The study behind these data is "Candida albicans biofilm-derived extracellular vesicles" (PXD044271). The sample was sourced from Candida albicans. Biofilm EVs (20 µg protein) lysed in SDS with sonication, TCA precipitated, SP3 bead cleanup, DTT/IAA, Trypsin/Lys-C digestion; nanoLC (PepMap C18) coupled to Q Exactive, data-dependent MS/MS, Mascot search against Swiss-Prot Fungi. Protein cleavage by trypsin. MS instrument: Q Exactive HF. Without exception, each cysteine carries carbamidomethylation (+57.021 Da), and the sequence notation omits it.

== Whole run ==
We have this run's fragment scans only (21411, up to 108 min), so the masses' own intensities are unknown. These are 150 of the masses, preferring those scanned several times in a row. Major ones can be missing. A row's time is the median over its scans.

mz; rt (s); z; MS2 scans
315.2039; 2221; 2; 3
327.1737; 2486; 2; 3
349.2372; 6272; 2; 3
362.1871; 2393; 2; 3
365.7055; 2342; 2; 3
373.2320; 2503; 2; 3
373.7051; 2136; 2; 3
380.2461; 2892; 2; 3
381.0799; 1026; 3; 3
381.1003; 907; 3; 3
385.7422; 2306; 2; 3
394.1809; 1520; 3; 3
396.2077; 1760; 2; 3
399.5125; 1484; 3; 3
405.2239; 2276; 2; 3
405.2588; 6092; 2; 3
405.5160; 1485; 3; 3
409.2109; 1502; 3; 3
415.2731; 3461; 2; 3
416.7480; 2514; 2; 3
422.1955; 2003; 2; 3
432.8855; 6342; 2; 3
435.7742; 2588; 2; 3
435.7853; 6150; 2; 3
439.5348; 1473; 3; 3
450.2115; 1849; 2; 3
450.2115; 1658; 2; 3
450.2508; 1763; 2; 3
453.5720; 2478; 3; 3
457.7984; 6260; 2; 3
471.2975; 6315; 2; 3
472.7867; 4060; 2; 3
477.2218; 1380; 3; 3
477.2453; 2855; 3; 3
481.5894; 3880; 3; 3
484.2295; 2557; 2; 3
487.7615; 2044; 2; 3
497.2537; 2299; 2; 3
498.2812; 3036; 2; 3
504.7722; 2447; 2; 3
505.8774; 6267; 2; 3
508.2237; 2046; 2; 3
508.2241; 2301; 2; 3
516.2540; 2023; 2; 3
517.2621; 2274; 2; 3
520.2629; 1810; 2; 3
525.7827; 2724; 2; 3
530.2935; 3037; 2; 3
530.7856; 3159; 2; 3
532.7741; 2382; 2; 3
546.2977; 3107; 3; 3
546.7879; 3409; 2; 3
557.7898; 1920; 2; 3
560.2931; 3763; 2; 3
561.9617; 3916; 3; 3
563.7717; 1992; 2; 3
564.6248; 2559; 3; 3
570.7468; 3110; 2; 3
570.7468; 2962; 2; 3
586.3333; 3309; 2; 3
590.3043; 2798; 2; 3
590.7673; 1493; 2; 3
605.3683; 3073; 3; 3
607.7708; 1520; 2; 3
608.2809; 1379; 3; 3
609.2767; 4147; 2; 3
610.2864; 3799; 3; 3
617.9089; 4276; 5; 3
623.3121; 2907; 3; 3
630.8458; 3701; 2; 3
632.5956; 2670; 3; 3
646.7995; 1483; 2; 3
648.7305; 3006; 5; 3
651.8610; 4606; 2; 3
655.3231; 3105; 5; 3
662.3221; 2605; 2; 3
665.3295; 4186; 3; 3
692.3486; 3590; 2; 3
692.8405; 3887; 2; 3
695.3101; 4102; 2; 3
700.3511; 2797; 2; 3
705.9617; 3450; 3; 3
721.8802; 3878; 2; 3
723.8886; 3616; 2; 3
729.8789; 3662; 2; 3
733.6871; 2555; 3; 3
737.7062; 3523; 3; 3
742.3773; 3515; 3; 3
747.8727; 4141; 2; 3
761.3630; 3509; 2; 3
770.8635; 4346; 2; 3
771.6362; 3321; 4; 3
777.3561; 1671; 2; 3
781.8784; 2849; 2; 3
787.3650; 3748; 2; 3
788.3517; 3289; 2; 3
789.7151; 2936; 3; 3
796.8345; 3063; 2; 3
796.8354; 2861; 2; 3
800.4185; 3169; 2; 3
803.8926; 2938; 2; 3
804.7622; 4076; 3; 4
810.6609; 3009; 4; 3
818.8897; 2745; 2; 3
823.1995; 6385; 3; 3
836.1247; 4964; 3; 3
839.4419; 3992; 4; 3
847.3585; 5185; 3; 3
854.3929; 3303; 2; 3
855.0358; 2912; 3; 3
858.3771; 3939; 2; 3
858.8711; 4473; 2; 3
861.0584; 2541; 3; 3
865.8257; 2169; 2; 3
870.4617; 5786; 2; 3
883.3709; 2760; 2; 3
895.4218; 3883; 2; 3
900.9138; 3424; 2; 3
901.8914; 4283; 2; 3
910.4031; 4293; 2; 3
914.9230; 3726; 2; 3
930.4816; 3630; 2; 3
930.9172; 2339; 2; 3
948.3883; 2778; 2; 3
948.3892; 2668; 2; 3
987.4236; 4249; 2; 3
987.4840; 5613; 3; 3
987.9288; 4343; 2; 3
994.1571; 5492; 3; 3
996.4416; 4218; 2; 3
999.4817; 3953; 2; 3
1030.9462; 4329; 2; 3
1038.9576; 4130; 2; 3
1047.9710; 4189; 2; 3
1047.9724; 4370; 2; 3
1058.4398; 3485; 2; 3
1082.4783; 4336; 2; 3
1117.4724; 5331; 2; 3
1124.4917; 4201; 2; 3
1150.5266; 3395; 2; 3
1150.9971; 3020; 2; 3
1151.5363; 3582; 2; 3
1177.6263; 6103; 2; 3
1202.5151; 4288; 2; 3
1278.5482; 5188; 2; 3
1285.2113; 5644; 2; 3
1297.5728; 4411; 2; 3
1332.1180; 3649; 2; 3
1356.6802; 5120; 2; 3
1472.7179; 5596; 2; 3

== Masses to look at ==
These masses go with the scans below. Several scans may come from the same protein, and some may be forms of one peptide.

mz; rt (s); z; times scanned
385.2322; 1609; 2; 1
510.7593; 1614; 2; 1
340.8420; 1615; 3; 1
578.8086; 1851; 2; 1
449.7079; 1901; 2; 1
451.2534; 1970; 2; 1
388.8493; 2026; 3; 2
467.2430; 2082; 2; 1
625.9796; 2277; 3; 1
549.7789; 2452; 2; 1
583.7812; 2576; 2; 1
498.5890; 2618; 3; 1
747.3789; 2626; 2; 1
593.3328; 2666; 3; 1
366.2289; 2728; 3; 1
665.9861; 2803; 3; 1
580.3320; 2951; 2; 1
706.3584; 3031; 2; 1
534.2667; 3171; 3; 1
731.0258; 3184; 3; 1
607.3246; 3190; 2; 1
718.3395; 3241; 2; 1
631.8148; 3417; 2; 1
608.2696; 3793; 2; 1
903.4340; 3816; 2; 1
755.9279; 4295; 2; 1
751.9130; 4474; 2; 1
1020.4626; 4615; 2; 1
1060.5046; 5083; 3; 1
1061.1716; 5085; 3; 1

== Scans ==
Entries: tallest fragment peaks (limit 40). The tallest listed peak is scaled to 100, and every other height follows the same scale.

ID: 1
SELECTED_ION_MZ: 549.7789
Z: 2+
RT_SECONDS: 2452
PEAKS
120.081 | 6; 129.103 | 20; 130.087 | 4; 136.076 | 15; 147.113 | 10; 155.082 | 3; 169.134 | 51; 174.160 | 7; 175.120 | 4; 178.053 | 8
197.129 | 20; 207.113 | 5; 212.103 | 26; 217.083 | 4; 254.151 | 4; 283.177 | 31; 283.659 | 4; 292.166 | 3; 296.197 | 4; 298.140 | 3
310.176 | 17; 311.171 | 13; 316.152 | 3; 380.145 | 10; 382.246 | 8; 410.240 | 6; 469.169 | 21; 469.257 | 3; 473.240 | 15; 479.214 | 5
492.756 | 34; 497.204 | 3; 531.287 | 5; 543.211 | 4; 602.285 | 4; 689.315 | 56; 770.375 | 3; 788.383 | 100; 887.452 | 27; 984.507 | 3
Sequence: GGPVVSEYYK (very strong)
What each peak is:
* 147.113 = y1 +K
* 310.176 = y2 +Y
* 473.240 = y3 +Y
* 602.285 = y4 +E
* 689.315 = y5 +S
* 788.383 = y6 +V
* 887.452 = y7 +V
* 984.507 = y8 +P
* 492.756 = y8++
* 212.103 = b3 +GGP
* 311.171 = b4 +V
* 410.240 = b5 +V
* 129.103 = y1-H2O
* 130.087 = y1-NH3
* 292.166 = y2-H2O
* 770.375 = y6-H2O
* 283.177 = a4
* 382.246 = a5
* 155.082 = GP internal
* 169.134 = PV-CO internal
* 197.129 = PV internal
* 217.083 = SE internal
* 254.151 = GPV internal
* 296.197 = PVV internal
* 298.140 = VSE-H2O internal
* 316.152 = VSE internal
* 380.145 = SEY internal
* 479.214 = VSEY internal
* 543.211 = SEYY internal
* 136.076 = Y immonium

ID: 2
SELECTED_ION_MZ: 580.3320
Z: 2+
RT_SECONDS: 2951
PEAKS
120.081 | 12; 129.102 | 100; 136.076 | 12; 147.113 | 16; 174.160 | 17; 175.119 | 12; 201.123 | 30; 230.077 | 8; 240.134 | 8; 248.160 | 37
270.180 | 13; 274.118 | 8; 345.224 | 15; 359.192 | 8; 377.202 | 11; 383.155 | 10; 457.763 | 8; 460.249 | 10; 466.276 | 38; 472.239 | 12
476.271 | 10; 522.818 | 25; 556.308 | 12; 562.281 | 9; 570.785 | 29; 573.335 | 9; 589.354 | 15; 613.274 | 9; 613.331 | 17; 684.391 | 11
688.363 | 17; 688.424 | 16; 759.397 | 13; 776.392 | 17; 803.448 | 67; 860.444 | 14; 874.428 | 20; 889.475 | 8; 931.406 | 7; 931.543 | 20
Sequence: DLKDVIVETK (very strong)
What each peak is:
* 147.113 = y1 +K
* 248.160 = y2 +T
* 377.202 = y3 +E
* 476.271 = y4 +V
* 589.354 = y5 +I
* 688.424 = y6 +V
* 803.448 = y7 +D
* 931.543 = y8 +K
* 466.276 = y8++
* 522.818 = y9++ +L
* 472.239 = b4
* 684.391 = b6 +VI
* 129.102 = y1-H2O
* 359.192 = y3-H2O
* 457.763 = y8-NH3++
* 201.123 = a2

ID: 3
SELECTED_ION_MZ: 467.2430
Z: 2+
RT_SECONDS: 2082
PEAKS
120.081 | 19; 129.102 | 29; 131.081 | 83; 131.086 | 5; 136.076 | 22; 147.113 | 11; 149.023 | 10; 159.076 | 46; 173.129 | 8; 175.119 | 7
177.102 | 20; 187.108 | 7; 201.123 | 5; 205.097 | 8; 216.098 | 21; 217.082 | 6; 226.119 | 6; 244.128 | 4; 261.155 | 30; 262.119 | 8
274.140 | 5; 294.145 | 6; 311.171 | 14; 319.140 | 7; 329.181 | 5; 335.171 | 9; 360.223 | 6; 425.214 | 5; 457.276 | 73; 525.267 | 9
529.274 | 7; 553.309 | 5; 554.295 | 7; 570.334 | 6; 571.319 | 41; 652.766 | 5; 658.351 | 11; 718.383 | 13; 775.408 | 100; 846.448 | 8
Sequence: SAGFNPVNK (very strong)
What each peak is:
* 147.113 = y1 +K
* 261.155 = y2 +N
* 360.223 = y3 +V
* 457.276 = y4 +P
* 571.319 = y5 +N
* 718.383 = y6 +F
* 775.408 = y7 +G
* 846.448 = y8 +A
* 159.076 = b2 +SA
* 216.098 = b3 +G
* 129.102 = y1-H2O
* 244.128 = y2-NH3
* 554.295 = y5-NH3
* 131.081 = a2
* 177.102 = GF-CO internal
* 205.097 = GF internal
* 262.119 = FN internal
* 311.171 = NPV internal
* 319.140 = GFN internal
* 425.214 = NPVN internal
* 120.081 = F immonium

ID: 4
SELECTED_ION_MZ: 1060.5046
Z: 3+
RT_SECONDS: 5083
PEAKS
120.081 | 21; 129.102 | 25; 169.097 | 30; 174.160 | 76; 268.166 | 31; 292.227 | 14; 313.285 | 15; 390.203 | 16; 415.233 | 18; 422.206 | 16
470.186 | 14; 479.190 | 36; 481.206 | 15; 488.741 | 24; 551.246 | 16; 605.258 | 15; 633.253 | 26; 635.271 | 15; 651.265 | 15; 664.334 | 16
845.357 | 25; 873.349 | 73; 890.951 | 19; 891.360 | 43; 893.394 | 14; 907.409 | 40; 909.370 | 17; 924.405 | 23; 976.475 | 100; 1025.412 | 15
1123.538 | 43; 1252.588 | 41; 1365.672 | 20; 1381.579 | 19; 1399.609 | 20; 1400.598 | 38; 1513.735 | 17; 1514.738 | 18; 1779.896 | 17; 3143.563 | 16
Sequence: EQTEYQTYDQLPAVFIEFPSQLEM(ox)QK selected as M+1 (strong)
What each peak is:
* 422.206 = y3 +M(ox)QK
* 551.246 = y4 +E
* 664.334 = y5 +L
* 976.475 = y8 +PSQ
* 488.741 = y8++
* 1123.538 = y9 +F
* 1252.588 = y10 +E
* 1365.672 = y11 +I
* 1779.896 = y15
* 651.265 = b5
* 1399.609 = b11
* 129.102 = y1-H2O
* 470.186 = b4-H2O
* 633.253 = b5-H2O
* 1025.412 = b8-H2O
* 1381.579 = b11-H2O
* 268.166 = PAV internal
* 390.203 = FIE internal
* 415.233 = PAVF internal
* 120.081 = F immonium

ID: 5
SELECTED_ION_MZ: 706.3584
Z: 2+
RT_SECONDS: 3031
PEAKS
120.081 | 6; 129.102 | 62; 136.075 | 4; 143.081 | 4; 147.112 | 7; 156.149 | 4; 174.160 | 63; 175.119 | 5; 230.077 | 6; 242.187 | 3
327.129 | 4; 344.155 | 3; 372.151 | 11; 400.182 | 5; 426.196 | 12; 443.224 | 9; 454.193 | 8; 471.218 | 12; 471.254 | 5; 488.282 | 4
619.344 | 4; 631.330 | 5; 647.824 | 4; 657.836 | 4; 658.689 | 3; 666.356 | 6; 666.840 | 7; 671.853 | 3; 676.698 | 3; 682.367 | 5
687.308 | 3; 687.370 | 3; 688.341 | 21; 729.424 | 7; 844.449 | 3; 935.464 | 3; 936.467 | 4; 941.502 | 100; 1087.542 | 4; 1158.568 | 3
Sequence: AADNVPDQIELAR (strong)
What each peak is:
* 175.119 = y1 +R
* 488.282 = y4 +ELA
* 729.424 = y6 +QI
* 844.449 = y7 +D
* 941.502 = y8 +P
* 471.254 = y8++
* 143.081 = b2 +AA
* 372.151 = b4 +DN
* 471.218 = b5 +V
* 454.193 = b5-NH3
* 344.155 = a4
* 443.224 = a5
* 400.182 = ADNV internal
* 426.196 = DNVP internal

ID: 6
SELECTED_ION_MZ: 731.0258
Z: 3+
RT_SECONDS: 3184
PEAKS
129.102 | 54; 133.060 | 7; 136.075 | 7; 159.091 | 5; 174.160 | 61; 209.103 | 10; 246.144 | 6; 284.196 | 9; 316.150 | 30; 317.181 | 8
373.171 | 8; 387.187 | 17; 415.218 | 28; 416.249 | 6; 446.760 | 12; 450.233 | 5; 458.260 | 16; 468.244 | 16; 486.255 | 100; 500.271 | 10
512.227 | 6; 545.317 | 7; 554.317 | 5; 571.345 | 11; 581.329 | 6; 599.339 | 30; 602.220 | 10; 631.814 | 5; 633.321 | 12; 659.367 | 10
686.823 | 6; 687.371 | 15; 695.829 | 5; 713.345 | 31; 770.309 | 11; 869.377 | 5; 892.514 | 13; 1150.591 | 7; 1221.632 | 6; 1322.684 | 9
Sequence: HAYDDPAVTAEEPHIWIAR (strong)
What each peak is:
* 545.317 = y4
* 892.514 = y7 +PHI
* 446.760 = y7++
* 1150.591 = y9 +EE
* 1221.632 = y10 +A
* 1322.684 = y11 +T
* 209.103 = b2 +HA
* 602.220 = b5 +YDD
* 770.309 = b7 +PA
* 869.377 = b8 +V
* 512.227 = b10-H2O++
* 136.075 = Y immonium
* 159.091 = W immonium

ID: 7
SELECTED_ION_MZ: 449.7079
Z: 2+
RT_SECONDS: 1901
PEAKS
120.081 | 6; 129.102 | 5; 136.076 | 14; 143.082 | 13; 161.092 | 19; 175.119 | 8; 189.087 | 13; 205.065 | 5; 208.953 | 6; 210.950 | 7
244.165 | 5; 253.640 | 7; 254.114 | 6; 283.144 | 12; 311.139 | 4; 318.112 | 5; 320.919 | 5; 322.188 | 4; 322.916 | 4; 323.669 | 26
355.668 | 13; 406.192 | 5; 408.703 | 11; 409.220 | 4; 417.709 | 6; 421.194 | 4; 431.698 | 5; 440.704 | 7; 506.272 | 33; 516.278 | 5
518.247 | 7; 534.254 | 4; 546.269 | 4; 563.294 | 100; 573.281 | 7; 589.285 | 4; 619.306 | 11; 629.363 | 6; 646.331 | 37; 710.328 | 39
Sequence: STM(ox)GPSFR (very strong)
What each peak is:
* 175.119 = y1 +R
* 322.188 = y2 +F
* 409.220 = y3 +S
* 506.272 = y4 +P
* 253.640 = y4++
* 563.294 = y5 +G
* 710.328 = y6 +M(ox)
* 355.668 = y6++
* 406.192 = y7++ +T
* 189.087 = b2 +ST
* 546.269 = y5-NH3
* 646.331 = y6-CH4SO
* 323.669 = y6-CH4SO++
* 318.112 = b3-H2O
* 161.092 = a2
* 417.709 = precursor-CH4SO++
* 440.704 = precursor-H2O++
* 205.065 = M(ox)G internal
* 120.081 = F immonium

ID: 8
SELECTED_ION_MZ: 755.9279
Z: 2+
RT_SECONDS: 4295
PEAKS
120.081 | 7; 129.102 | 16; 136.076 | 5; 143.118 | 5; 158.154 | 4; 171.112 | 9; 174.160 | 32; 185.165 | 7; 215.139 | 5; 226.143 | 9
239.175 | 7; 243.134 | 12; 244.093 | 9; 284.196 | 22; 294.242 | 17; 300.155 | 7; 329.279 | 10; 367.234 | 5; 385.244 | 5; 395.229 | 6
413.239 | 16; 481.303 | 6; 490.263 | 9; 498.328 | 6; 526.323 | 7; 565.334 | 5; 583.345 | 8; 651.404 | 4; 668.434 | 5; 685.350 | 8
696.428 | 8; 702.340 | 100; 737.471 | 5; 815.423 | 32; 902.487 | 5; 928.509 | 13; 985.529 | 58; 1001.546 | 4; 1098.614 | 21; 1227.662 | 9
Sequence: GLLELGLLPDQQSK (very strong)
What each peak is:
* 490.263 = y4
* 702.340 = y6 +PD
* 815.423 = y7 +L
* 928.509 = y8 +L
* 985.529 = y9 +G
* 1098.614 = y10 +L
* 1227.662 = y11 +E
* 171.112 = b2 +GL
* 284.196 = b3 +L
* 413.239 = b4 +E
* 526.323 = b5 +L
* 583.345 = b6 +G
* 696.428 = b7 +L
* 129.102 = y1-H2O
* 395.229 = b4-H2O
* 565.334 = b6-H2O
* 143.118 = a2
* 385.244 = a4
* 498.328 = a5
* 668.434 = a7
* 215.139 = LE-CO internal
* 243.134 = LE internal
* 244.093 = DQ internal
* 300.155 = ELG internal

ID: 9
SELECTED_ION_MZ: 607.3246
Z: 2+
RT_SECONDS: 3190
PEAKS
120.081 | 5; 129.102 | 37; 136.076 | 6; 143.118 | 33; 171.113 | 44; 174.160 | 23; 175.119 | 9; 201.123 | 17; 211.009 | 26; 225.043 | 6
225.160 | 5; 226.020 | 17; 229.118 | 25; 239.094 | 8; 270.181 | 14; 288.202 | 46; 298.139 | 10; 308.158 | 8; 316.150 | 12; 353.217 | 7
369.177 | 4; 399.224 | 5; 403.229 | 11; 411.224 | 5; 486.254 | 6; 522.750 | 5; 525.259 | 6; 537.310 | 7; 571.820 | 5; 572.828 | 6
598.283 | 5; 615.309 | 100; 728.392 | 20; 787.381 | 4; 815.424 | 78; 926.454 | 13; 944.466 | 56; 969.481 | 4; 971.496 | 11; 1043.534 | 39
Sequence: AVVESLPDDLR (very strong)
What each peak is:
* 175.119 = y1 +R
* 288.202 = y2 +L
* 403.229 = y3 +D
* 615.309 = y5 +PD
* 308.158 = y5++
* 728.392 = y6 +L
* 815.424 = y7 +S
* 944.466 = y8 +E
* 1043.534 = y9 +V
* 171.113 = b2 +AV
* 270.181 = b3 +V
* 399.224 = b4 +E
* 486.254 = b5 +S
* 598.283 = y5-NH3
* 143.118 = a2
* 201.123 = SL internal
* 229.118 = VE internal
* 298.139 = VES-H2O internal
* 316.150 = VES internal

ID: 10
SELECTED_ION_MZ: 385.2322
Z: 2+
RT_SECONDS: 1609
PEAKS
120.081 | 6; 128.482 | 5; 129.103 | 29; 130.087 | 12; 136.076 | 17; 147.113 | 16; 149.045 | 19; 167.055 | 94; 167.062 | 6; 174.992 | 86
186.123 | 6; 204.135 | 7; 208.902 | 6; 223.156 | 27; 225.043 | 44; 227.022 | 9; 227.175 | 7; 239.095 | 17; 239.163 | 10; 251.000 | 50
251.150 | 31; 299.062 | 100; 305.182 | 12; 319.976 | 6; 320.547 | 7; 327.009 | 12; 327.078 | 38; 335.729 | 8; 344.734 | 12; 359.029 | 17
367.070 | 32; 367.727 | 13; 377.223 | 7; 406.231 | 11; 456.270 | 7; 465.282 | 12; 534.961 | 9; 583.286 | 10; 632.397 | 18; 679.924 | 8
Sequence: HLLTTGK (very strong)
What each peak is:
* 147.113 = y1 +K
* 204.135 = y2 +G
* 305.182 = y3 +T
* 406.231 = y4 +T
* 632.397 = y6 +LL
* 251.150 = b2 +HL
* 465.282 = b4 +LT
* 129.103 = y1-H2O
* 130.087 = y1-NH3
* 186.123 = y2-H2O
* 223.156 = a2

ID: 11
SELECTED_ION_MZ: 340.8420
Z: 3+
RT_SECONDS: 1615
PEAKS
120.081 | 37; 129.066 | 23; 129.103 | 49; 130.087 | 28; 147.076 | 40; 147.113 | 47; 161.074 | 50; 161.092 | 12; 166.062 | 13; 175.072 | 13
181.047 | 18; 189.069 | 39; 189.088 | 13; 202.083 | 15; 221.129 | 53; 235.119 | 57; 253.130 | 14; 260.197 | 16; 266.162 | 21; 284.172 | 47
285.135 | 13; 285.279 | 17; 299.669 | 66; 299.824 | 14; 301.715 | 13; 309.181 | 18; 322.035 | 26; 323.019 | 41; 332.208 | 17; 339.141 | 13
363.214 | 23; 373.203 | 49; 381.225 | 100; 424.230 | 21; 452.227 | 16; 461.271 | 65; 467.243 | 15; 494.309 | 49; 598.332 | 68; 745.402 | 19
Sequence: SSTFHSNLK (very strong)
What each peak is:
* 147.113 = y1 +K
* 260.197 = y2 +L
* 461.271 = y4 +SN
* 598.332 = y5 +H
* 299.669 = y5++
* 745.402 = y6 +F
* 373.203 = y6++
* 467.243 = y8++ +ST
* 175.072 = b2 +SS
* 129.103 = y1-H2O
* 130.087 = y1-NH3
* 147.076 = a2
* 339.141 = HSN internal
* 452.227 = HSNL internal
* 120.081 = F immonium

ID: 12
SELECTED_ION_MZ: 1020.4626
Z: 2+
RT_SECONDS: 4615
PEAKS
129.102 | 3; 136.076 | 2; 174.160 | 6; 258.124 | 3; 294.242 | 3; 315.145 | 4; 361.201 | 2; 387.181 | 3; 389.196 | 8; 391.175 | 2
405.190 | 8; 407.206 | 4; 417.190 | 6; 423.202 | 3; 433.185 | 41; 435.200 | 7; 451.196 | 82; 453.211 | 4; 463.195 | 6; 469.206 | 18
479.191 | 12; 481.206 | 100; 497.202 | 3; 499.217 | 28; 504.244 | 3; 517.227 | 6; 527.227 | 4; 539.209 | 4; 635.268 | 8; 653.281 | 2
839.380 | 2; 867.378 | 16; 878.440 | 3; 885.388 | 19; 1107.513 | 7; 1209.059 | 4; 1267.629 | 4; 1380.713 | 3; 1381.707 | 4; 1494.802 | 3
Sequence: unidentified

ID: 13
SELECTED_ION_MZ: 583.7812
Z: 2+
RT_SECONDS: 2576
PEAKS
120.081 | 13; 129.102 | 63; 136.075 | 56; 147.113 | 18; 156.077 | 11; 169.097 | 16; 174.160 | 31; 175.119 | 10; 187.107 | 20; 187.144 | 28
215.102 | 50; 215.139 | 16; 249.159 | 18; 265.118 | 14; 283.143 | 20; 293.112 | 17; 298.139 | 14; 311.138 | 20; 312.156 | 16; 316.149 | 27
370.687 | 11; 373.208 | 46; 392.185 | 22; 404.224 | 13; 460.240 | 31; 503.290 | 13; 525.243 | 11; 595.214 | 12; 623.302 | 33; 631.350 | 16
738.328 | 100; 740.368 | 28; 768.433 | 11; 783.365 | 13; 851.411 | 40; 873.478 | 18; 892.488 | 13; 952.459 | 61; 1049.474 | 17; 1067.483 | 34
Sequence: VDTLDYSPEK (very strong)
What each peak is:
* 147.113 = y1 +K
* 373.208 = y3 +PE
* 460.240 = y4 +S
* 623.302 = y5 +Y
* 312.156 = y5++
* 738.328 = y6 +D
* 851.411 = y7 +L
* 952.459 = y8 +T
* 1067.483 = y9 +D
* 215.102 = b2 +VD
* 316.149 = b3 +T
* 129.102 = y1-H2O
* 1049.474 = y9-H2O
* 525.243 = y9-H2O++
* 298.139 = b3-H2O
* 187.107 = a2
* 187.144 = TL-CO internal
* 215.139 = TL internal
* 136.075 = Y immonium

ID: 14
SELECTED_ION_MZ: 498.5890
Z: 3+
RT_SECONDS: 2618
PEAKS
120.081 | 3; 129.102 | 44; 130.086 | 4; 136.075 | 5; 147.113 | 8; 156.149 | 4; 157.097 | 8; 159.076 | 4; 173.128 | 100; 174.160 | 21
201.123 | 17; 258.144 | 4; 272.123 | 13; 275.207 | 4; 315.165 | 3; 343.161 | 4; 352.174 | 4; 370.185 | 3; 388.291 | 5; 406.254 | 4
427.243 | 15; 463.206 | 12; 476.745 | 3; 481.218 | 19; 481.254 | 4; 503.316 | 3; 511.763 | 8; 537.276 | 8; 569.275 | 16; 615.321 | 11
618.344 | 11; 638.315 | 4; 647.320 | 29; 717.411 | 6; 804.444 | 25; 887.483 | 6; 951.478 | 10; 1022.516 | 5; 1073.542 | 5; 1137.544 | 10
Sequence: SLGVDAM(ox)SVDDLKK (very strong)
What each peak is:
* 147.113 = y1 +K
* 275.207 = y2 +K
* 388.291 = y3 +L
* 503.316 = y4 +D
* 618.344 = y5 +D
* 717.411 = y6 +V
* 804.444 = y7 +S
* 951.478 = y8 +M(ox)
* 1022.516 = y9 +A
* 511.763 = y9++
* 1137.544 = y10 +D
* 569.275 = y10++
* 647.320 = y12++ +GV
* 201.123 = b2 +SL
* 258.144 = b3 +G
* 129.102 = y1-H2O
* 130.086 = y1-NH3
* 887.483 = y8-CH4SO
* 1073.542 = y10-CH4SO
* 537.276 = y10-CH4SO++
* 615.321 = y12-CH4SO++
* 638.315 = y12-H2O++
* 173.128 = a2
* 157.097 = GV internal
* 272.123 = GVD internal
* 343.161 = GVDA internal

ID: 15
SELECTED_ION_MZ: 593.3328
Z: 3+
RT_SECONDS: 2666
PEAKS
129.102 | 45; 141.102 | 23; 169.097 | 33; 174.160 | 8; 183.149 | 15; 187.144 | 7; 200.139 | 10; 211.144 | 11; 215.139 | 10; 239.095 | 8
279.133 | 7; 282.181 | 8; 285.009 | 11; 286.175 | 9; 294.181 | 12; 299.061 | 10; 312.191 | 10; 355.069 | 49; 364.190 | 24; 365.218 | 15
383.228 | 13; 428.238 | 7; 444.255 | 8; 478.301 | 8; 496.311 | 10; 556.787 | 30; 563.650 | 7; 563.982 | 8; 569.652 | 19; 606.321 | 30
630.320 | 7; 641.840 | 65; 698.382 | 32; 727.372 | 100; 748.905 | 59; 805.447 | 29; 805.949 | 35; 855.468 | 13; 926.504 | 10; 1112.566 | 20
Sequence: APLTIAVGEAKPGETAPR (very strong)
What each peak is:
* 444.255 = y4
* 630.320 = y6 +GE
* 727.372 = y7 +P
* 364.190 = y7++
* 855.468 = y8 +K
* 428.238 = y8++
* 926.504 = y9 +A
* 1112.566 = y11 +GE
* 556.787 = y11++
* 606.321 = y12++ +V
* 641.840 = y13++ +A
* 698.382 = y14++ +I
* 748.905 = y15++ +T
* 805.447 = y16++ +L
* 569.652 = y17+++ +P
* 169.097 = b2 +AP
* 282.181 = b3 +L
* 383.228 = b4 +T
* 496.311 = b5 +I
* 365.218 = b4-H2O
* 478.301 = b5-H2O
* 141.102 = a2
* 183.149 = PL-CO internal
* 187.144 = LT-CO internal
* 200.139 = AK internal
* 211.144 = PL internal
* 215.139 = LT internal
* 286.175 = TIA internal
* 294.181 = PLT-H2O internal
* 312.191 = PLT internal
* 805.949 = y16++ isotope

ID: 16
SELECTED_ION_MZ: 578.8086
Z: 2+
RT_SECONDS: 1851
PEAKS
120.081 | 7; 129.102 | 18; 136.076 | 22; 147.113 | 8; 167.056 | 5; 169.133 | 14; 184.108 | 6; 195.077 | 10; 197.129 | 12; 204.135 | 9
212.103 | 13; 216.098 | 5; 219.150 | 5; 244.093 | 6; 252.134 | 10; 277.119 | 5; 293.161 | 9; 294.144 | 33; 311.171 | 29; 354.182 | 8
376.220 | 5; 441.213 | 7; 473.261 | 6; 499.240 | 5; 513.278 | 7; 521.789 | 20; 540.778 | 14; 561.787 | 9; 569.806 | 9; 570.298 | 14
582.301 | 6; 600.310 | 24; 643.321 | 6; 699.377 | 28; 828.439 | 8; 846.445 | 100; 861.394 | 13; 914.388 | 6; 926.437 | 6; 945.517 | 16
Sequence: NPVFVSHTAGK (very strong)
What each peak is:
* 147.113 = y1 +K
* 204.135 = y2 +G
* 376.220 = y4 +TA
* 513.278 = y5 +H
* 600.310 = y6 +S
* 699.377 = y7 +V
* 846.445 = y8 +F
* 945.517 = y9 +V
* 473.261 = y9++
* 521.789 = y10++ +P
* 212.103 = b2 +NP
* 311.171 = b3 +V
* 129.102 = y1-H2O
* 582.301 = y6-H2O
* 828.439 = y8-H2O
* 195.077 = b2-NH3
* 293.161 = b3-H2O
* 294.144 = b3-NH3
* 441.213 = b4-NH3
* 184.108 = a2
* 569.806 = precursor-H2O++
* 570.298 = precursor-NH3++
* 169.133 = PV-CO internal
* 197.129 = PV internal
* 120.081 = F immonium

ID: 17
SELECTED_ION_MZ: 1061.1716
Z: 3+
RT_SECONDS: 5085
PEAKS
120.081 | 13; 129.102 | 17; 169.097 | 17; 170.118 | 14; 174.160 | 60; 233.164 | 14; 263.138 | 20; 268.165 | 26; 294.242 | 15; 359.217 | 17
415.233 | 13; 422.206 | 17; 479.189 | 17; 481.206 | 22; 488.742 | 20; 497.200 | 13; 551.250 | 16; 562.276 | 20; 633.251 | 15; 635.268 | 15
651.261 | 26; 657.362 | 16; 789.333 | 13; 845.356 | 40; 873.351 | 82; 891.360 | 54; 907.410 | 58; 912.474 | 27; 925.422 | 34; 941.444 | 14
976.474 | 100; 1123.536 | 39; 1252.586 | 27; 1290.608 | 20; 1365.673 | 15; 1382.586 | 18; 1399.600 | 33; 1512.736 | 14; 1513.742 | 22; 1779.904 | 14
Sequence: EQTEYQTYDQLPAVFIEFPSQLEM(ox)QK selected as M+3 (strong)
What each peak is:
* 422.206 = y3 +M(ox)QK
* 551.250 = y4 +E
* 976.474 = y8
* 488.742 = y8++
* 1123.536 = y9 +F
* 562.276 = y9++
* 1252.586 = y10 +E
* 1365.673 = y11 +I
* 1512.736 = y12 +F
* 1779.904 = y15 +PAV
* 651.261 = b5
* 1399.600 = b11
* 129.102 = y1-H2O
* 912.474 = y8-CH4SO
* 633.251 = b5-H2O
* 1382.586 = b11-NH3
* 268.165 = PAV internal
* 415.233 = PAVF internal
* 657.362 = PAVFIE internal
* 120.081 = F immonium
* 1513.742 = y12 isotope

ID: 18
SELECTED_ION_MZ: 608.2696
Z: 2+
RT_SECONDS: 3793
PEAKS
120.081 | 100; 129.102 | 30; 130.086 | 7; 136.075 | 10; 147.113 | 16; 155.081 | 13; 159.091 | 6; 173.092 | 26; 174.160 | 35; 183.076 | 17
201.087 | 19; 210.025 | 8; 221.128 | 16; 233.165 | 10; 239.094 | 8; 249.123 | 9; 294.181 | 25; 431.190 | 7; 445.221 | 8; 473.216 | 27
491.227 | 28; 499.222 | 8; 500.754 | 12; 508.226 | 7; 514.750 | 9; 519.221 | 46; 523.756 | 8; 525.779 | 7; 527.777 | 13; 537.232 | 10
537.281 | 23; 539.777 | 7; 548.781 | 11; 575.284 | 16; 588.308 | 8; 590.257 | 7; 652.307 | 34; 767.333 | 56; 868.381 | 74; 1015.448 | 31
Sequence: EAFTDDGWFK (very strong)
What each peak is:
* 147.113 = y1 +K
* 294.181 = y2 +F
* 537.281 = y4 +GW
* 652.307 = y5 +D
* 767.333 = y6 +D
* 868.381 = y7 +T
* 1015.448 = y8 +F
* 508.226 = y8++
* 201.087 = b2 +EA
* 129.102 = y1-H2O
* 130.086 = y1-NH3
* 499.222 = y8-H2O++
* 183.076 = b2-H2O
* 431.190 = b4-H2O
* 173.092 = a2
* 221.128 = FT-CO internal
* 249.123 = FT internal
* 120.081 = F immonium
* 159.091 = W immonium

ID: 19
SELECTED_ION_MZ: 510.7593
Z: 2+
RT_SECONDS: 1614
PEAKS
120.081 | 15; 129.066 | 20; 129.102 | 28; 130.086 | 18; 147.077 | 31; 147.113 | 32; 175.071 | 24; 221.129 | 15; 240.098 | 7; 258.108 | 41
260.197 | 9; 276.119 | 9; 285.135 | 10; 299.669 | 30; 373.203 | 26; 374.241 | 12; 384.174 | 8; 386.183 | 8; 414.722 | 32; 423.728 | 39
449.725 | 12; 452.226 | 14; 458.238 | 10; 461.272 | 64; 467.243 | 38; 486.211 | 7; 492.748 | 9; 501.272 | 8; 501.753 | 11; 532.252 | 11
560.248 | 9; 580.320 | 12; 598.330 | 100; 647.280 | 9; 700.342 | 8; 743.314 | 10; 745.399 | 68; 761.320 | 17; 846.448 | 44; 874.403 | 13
Same neutral mass as scan 11, at another charge and at about the same time. Shared peaks include that scan's y1, y2, y4, y5, y5++, y6, y6++ and y8++.
Sequence: SSTFHSNLK (very strong)
What each peak is:
* 147.113 = y1 +K
* 260.197 = y2 +L
* 374.241 = y3 +N
* 461.272 = y4 +S
* 598.330 = y5 +H
* 299.669 = y5++
* 745.399 = y6 +F
* 373.203 = y6++
* 846.448 = y7 +T
* 423.728 = y7++
* 467.243 = y8++ +S
* 175.071 = b2 +SS
* 276.119 = b3 +T
* 560.248 = b5 +FH
* 647.280 = b6 +S
* 761.320 = b7 +N
* 874.403 = b8 +L
* 129.102 = y1-H2O
* 130.086 = y1-NH3
* 580.320 = y5-H2O
* 414.722 = y7-H2O++
* 458.238 = y8-H2O++
* 258.108 = b3-H2O
* 743.314 = b7-H2O
* 147.077 = a2
* 532.252 = a5
* 501.753 = precursor-H2O++
* 285.135 = FH internal
* 386.183 = TFH internal
* 452.226 = HSNL internal
* 486.211 = FHSN internal
* 120.081 = F immonium

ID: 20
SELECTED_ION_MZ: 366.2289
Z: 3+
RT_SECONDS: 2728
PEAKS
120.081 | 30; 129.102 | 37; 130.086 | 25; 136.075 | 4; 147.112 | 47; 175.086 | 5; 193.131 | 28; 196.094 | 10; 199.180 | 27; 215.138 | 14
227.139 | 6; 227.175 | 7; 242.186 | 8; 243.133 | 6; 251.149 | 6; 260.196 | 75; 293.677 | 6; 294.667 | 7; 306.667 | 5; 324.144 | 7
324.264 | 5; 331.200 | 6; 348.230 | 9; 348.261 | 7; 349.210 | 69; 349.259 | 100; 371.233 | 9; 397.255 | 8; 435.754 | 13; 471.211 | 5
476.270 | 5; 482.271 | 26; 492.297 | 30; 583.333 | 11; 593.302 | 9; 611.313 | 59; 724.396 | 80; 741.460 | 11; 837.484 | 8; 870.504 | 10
Sequence: ILEIRPDIK (very strong)
What each peak is:
* 147.112 = y1 +K
* 260.196 = y2 +I
* 741.460 = y6
* 371.233 = y6++
* 870.504 = y7 +E
* 435.754 = y7++
* 492.297 = y8++ +L
* 227.175 = b2 +IL
* 837.484 = b7
* 129.102 = y1-H2O
* 130.086 = y1-NH3
* 242.186 = y2-H2O
* 199.180 = a2
* 482.271 = IRPD internal

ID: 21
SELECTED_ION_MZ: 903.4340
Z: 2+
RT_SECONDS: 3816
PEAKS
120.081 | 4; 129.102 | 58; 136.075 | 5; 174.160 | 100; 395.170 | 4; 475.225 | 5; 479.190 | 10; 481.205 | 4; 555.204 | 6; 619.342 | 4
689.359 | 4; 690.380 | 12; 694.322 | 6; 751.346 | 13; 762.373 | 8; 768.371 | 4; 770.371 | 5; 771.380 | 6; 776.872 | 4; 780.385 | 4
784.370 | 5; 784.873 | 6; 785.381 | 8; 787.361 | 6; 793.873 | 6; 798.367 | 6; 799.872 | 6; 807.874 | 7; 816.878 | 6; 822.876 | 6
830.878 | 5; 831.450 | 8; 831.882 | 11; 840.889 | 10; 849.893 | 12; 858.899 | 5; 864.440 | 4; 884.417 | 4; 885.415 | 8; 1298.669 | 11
Sequence: no confident match

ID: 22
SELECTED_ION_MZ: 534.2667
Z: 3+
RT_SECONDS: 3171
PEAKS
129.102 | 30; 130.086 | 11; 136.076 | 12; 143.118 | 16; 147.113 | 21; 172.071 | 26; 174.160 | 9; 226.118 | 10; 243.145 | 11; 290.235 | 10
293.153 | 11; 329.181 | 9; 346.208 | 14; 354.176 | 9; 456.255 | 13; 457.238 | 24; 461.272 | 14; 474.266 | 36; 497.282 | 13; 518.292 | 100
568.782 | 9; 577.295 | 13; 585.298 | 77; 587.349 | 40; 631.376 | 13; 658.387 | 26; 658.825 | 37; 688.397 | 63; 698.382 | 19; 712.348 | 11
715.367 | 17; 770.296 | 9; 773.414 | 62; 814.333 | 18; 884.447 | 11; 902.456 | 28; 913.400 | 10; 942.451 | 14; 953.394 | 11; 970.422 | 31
Sequence: not identified
Seems to contain ions of: NKLNDLEDALQQAK (3+), giving y1 147.113, b2 243.145, y3 346.208, y4 474.266, b5 585.298, y5 587.349, y6 658.387, b6 698.382, y7 773.414, y8 902.456, b8 942.451

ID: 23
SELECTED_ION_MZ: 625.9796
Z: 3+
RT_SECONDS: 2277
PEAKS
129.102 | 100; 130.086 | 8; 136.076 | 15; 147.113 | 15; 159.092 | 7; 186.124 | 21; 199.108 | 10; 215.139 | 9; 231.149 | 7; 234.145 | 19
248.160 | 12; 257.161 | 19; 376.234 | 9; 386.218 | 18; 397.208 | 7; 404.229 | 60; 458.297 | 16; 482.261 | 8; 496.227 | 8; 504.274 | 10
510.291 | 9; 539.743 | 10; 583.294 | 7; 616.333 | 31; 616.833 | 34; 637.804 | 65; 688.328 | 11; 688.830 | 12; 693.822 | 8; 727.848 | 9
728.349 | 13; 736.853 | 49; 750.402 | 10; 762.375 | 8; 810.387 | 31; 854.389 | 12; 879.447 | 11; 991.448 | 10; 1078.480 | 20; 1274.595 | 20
Sequence: AGKFPTPVSHNDDLYSK (very strong)
What each peak is:
* 147.113 = y1 +K
* 234.145 = y2 +S
* 397.208 = y3 +Y
* 199.108 = y3++
* 510.291 = y4 +L
* 854.389 = y7 +NDD
* 991.448 = y8 +H
* 496.227 = y8++
* 1078.480 = y9 +S
* 539.743 = y9++
* 1274.595 = y11 +PV
* 637.804 = y11++
* 688.328 = y12++ +T
* 736.853 = y13++ +P
* 810.387 = y14++ +F
* 583.294 = y15+++ +K
* 257.161 = b3 +AGK
* 404.229 = b4 +F
* 129.102 = y1-H2O
* 130.086 = y1-NH3
* 727.848 = y13-H2O++
* 386.218 = b4-H2O
* 376.234 = a4
* 186.124 = GK internal
* 482.261 = PTPVS internal
* 136.076 = Y immonium
* 688.830 = y12++ isotope
* 728.349 = y13-H2O++ isotope

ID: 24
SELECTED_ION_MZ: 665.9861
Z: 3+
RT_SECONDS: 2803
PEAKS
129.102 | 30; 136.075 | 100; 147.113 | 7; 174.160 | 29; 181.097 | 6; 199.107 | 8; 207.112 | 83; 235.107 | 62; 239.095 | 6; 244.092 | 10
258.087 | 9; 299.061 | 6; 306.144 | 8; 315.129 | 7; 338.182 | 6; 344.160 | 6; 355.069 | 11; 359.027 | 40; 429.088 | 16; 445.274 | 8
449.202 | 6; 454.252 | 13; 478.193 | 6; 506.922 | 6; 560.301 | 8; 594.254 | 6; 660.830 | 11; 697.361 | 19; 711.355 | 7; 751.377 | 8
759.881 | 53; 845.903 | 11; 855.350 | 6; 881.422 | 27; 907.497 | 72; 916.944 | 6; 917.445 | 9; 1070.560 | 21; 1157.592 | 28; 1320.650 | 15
Sequence: YAAGDPTYSYPIHDQGLK (very strong)
What each peak is:
* 147.113 = y1 +K
* 445.274 = y4 +QGL
* 560.301 = y5 +D
* 697.361 = y6 +H
* 907.497 = y8 +PI
* 454.252 = y8++
* 1070.560 = y9 +Y
* 1157.592 = y10 +S
* 1320.650 = y11 +Y
* 660.830 = y11++
* 711.355 = y12++ +T
* 759.881 = y13++ +P
* 845.903 = y15++ +GD
* 881.422 = y16++ +A
* 916.944 = y17++ +A
* 235.107 = b2 +YA
* 306.144 = b3 +A
* 478.193 = b5 +GD
* 129.102 = y1-H2O
* 207.112 = a2
* 181.097 = PT-H2O internal
* 199.107 = PT internal
* 244.092 = DQ internal
* 315.129 = AAGD internal
* 449.202 = PTYS internal
* 136.075 = Y immonium
* 917.445 = y17++ isotope

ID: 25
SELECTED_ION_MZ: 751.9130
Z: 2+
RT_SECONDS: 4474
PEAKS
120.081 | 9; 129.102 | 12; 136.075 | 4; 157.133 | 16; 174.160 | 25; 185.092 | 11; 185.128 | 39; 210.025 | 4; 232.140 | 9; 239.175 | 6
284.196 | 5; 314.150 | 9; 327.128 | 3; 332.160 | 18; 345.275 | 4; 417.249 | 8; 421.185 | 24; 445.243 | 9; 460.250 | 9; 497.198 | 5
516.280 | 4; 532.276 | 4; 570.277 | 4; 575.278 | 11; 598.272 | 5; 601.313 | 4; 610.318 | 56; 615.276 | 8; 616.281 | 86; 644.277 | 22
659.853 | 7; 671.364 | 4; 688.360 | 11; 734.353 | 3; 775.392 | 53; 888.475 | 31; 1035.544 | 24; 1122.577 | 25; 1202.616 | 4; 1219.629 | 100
Sequence: ALVPSFISLDVEGR (very strong)
What each peak is:
* 232.140 = y2 +GR
* 460.250 = y4 +VE
* 575.278 = y5 +D
* 688.360 = y6 +L
* 775.392 = y7 +S
* 888.475 = y8 +I
* 1035.544 = y9 +F
* 1122.577 = y10 +S
* 1219.629 = y11 +P
* 610.318 = y11++
* 659.853 = y12++ +V
* 185.128 = b2 +AL
* 284.196 = b3 +V
* 601.313 = y11-H2O++
* 157.133 = a2
* 185.092 = PS internal
* 314.150 = PSF-H2O internal
* 332.160 = PSF internal
* 445.243 = PSFI internal
* 532.276 = PSFIS internal
* 120.081 = F immonium

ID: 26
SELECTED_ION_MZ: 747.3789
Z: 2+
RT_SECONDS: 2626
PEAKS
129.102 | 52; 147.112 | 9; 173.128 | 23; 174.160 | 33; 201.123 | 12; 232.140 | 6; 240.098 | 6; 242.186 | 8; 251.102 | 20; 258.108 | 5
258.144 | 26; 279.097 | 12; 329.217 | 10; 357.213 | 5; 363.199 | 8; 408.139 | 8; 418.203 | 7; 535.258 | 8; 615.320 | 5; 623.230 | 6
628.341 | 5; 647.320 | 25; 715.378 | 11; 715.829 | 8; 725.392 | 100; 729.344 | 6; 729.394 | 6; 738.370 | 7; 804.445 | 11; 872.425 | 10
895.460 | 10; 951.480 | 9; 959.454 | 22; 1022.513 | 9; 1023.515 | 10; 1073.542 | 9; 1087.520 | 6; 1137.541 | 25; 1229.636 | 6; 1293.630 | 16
Same neutral mass as scan 14, at another charge and at about the same time. The peaks in common include scan 14's b2, b3, y1, y7, y8, y9, y10 and y12++.
Sequence: SLGVDAM(ox)SVDDLKK (very strong)
What each peak is:
* 147.112 = y1 +K
* 804.445 = y7
* 951.480 = y8 +M(ox)
* 1022.513 = y9 +A
* 1137.541 = y10 +D
* 1293.630 = y12 +GV
* 647.320 = y12++
* 201.123 = b2 +SL
* 258.144 = b3 +G
* 357.213 = b4 +V
* 129.102 = y1-H2O
* 1073.542 = y10-CH4SO
* 1229.636 = y12-CH4SO
* 615.320 = y12-CH4SO++
* 173.128 = a2
* 329.217 = a4
* 715.378 = precursor-CH4SO++
* 738.370 = precursor-H2O++
* 1023.515 = y9 isotope

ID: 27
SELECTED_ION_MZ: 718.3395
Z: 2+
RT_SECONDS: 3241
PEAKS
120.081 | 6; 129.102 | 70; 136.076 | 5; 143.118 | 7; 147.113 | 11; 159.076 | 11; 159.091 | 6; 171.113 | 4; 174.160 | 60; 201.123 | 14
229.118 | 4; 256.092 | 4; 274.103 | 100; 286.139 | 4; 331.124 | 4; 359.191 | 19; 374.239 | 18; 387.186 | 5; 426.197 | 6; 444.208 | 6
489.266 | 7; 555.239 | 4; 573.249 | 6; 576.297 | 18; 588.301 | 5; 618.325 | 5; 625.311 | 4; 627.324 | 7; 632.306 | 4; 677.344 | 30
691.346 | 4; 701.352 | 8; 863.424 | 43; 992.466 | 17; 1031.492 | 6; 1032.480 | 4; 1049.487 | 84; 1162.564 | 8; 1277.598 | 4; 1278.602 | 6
Sequence: TGDIGEWTSDGGLK (very strong)
What each peak is:
* 147.113 = y1 +K
* 374.239 = y4 +GGL
* 489.266 = y5 +D
* 576.297 = y6 +S
* 677.344 = y7 +T
* 863.424 = y8 +W
* 992.466 = y9 +E
* 1049.487 = y10 +G
* 1162.564 = y11 +I
* 1277.598 = y12 +D
* 159.076 = b2 +TG
* 274.103 = b3 +D
* 387.186 = b4 +I
* 444.208 = b5 +G
* 573.249 = b6 +E
* 129.102 = y1-H2O
* 256.092 = b3-H2O
* 426.197 = b5-H2O
* 555.239 = b6-H2O
* 359.191 = a4
* 143.118 = IG-CO internal
* 171.113 = IG internal
* 201.123 = DI-CO internal
* 229.118 = DI internal
* 286.139 = GDI internal
* 159.091 = W immonium
* 1278.602 = y12 isotope

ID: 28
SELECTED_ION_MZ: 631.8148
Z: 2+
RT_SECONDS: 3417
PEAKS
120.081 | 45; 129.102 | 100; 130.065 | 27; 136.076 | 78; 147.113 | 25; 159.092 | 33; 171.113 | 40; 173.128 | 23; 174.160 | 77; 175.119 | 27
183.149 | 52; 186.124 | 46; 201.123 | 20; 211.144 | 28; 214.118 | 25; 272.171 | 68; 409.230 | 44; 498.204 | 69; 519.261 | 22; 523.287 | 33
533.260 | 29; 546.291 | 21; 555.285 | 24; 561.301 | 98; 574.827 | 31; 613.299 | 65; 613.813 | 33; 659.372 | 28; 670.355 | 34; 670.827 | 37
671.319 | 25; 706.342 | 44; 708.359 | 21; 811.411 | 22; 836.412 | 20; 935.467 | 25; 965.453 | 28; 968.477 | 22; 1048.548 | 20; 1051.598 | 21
Sequence: SPLEQFEDVAK (strong)
What each peak is:
* 147.113 = y1 +K
* 708.359 = y6
* 836.412 = y7 +Q
* 965.453 = y8 +E
* 555.285 = b5
* 129.102 = y1-H2O
* 201.123 = y2-NH3
* 120.081 = F immonium

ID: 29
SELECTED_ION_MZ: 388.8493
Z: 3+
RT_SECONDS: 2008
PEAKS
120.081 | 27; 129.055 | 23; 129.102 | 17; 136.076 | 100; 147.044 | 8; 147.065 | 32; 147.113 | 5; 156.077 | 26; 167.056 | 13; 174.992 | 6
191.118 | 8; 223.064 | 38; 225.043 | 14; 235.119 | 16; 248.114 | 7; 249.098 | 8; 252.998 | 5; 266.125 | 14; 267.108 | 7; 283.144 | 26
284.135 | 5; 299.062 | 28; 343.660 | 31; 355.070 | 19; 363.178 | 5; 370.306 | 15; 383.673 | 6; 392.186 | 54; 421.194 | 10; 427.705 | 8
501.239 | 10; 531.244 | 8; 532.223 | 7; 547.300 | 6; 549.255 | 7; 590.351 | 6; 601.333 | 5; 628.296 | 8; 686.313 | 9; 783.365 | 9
Sequence: no peptide assigned

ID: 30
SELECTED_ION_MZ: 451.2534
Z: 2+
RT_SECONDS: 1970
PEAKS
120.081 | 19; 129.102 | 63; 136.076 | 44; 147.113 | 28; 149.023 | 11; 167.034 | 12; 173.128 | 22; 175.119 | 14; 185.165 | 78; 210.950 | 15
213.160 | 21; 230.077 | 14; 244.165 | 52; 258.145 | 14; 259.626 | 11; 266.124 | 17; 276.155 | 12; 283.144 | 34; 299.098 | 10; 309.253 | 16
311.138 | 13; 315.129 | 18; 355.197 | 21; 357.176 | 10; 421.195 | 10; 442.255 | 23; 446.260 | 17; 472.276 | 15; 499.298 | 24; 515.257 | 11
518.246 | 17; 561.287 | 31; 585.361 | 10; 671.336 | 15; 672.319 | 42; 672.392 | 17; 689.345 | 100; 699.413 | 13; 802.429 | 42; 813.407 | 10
Sequence: VLQDAVEK (very strong)
What each peak is:
* 147.113 = y1 +K
* 276.155 = y2 +E
* 446.260 = y4 +AV
* 561.287 = y5 +D
* 689.345 = y6 +Q
* 802.429 = y7 +L
* 213.160 = b2 +VL
* 129.102 = y1-H2O
* 258.145 = y2-H2O
* 671.336 = y6-H2O
* 672.319 = y6-NH3
* 185.165 = a2
* 315.129 = QDA internal
* 357.176 = LQD internal

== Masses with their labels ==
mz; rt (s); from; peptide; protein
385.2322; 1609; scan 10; HLLTTGK; FAA4
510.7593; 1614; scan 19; SSTFHSNLK; HSP21
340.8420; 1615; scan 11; SSTFHSNLK; HSP21
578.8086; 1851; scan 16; NPVFVSHTAGK; RPS5
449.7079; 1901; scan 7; STM(ox)GPSFR; RPL10A
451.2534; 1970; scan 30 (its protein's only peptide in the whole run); VLQDAVEK; 2-dehydropantolactone reductase (Q5ADM5) (rests on one peptide)
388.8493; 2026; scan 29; not assigned; -
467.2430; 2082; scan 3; SAGFNPVNK; PHM7
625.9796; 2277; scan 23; AGKFPTPVSHNDDLYSK; RPL10A
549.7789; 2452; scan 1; GGPVVSEYYK; FAA4
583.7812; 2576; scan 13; VDTLDYSPEK; PHM7
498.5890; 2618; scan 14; SLGVDAM(ox)SVDDLKK; RPL10A
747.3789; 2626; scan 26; SLGVDAM(ox)SVDDLKK; RPL10A
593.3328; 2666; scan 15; APLTIAVGEAKPGETAPR; FAA4
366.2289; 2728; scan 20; ILEIRPDIK; FAA4
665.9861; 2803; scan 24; YAAGDPTYSYPIHDQGLK; PHM7
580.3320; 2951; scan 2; DLKDVIVETK; FAA4
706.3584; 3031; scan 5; AADNVPDQIELAR; ARO8
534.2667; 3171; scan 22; not assigned; -
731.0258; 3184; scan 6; HAYDDPAVTAEEPHIWIAR; PHM7
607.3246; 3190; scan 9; AVVESLPDDLR; PHM7
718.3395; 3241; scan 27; TGDIGEWTSDGGLK; FAA4
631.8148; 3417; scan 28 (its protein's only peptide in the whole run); SPLEQFEDVAK; ERV29 (rests on one peptide)
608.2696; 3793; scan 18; EAFTDDGWFK; FAA4
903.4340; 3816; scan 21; not assigned; -
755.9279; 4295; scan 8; GLLELGLLPDQQSK; FAA4
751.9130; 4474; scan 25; ALVPSFISLDVEGR; ARO8
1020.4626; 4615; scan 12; not assigned; -
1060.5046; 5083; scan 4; EQTEYQTYDQLPAVFIEFPSQLEM(ox)QK selected as M+1; PHM7
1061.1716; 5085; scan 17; EQTEYQTYDQLPAVFIEFPSQLEM(ox)QK selected as M+3; PHM7

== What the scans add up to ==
- Scans 1, 2, 8, 10, 15, 18, 20 and 27: 8 peptides of Long-chain fatty acid-CoA ligase (FAA4, A0A1D8PU56). These scans cover residues 2-19, 61-70, 113-126, 226-234, 508-517, 524-547 and 638-644 of its 696 residues.
- Scans 3, 4, 6, 9, 13, 17 and 24: 6 peptides of Phm7p (PHM7, A0A1D8PI19). These scans cover residues 50-60, 300-309, 320-345, 703-720, 806-814 and 861-879 of its 927 residues.
- Scans 5 and 25: 2 peptides of aromatic-amino-acid transaminase (ARO8, A0A1D8PG20). These scans cover residues 89-101 and 278-291 of its 491 residues.
- Scans 7, 14, 23 and 26: 3 peptides of Large ribosomal subunit protein uL1 (RPL10A, Q9UVJ4). These scans cover residues 79-92, 131-147 and 208-215 of its 217 residues.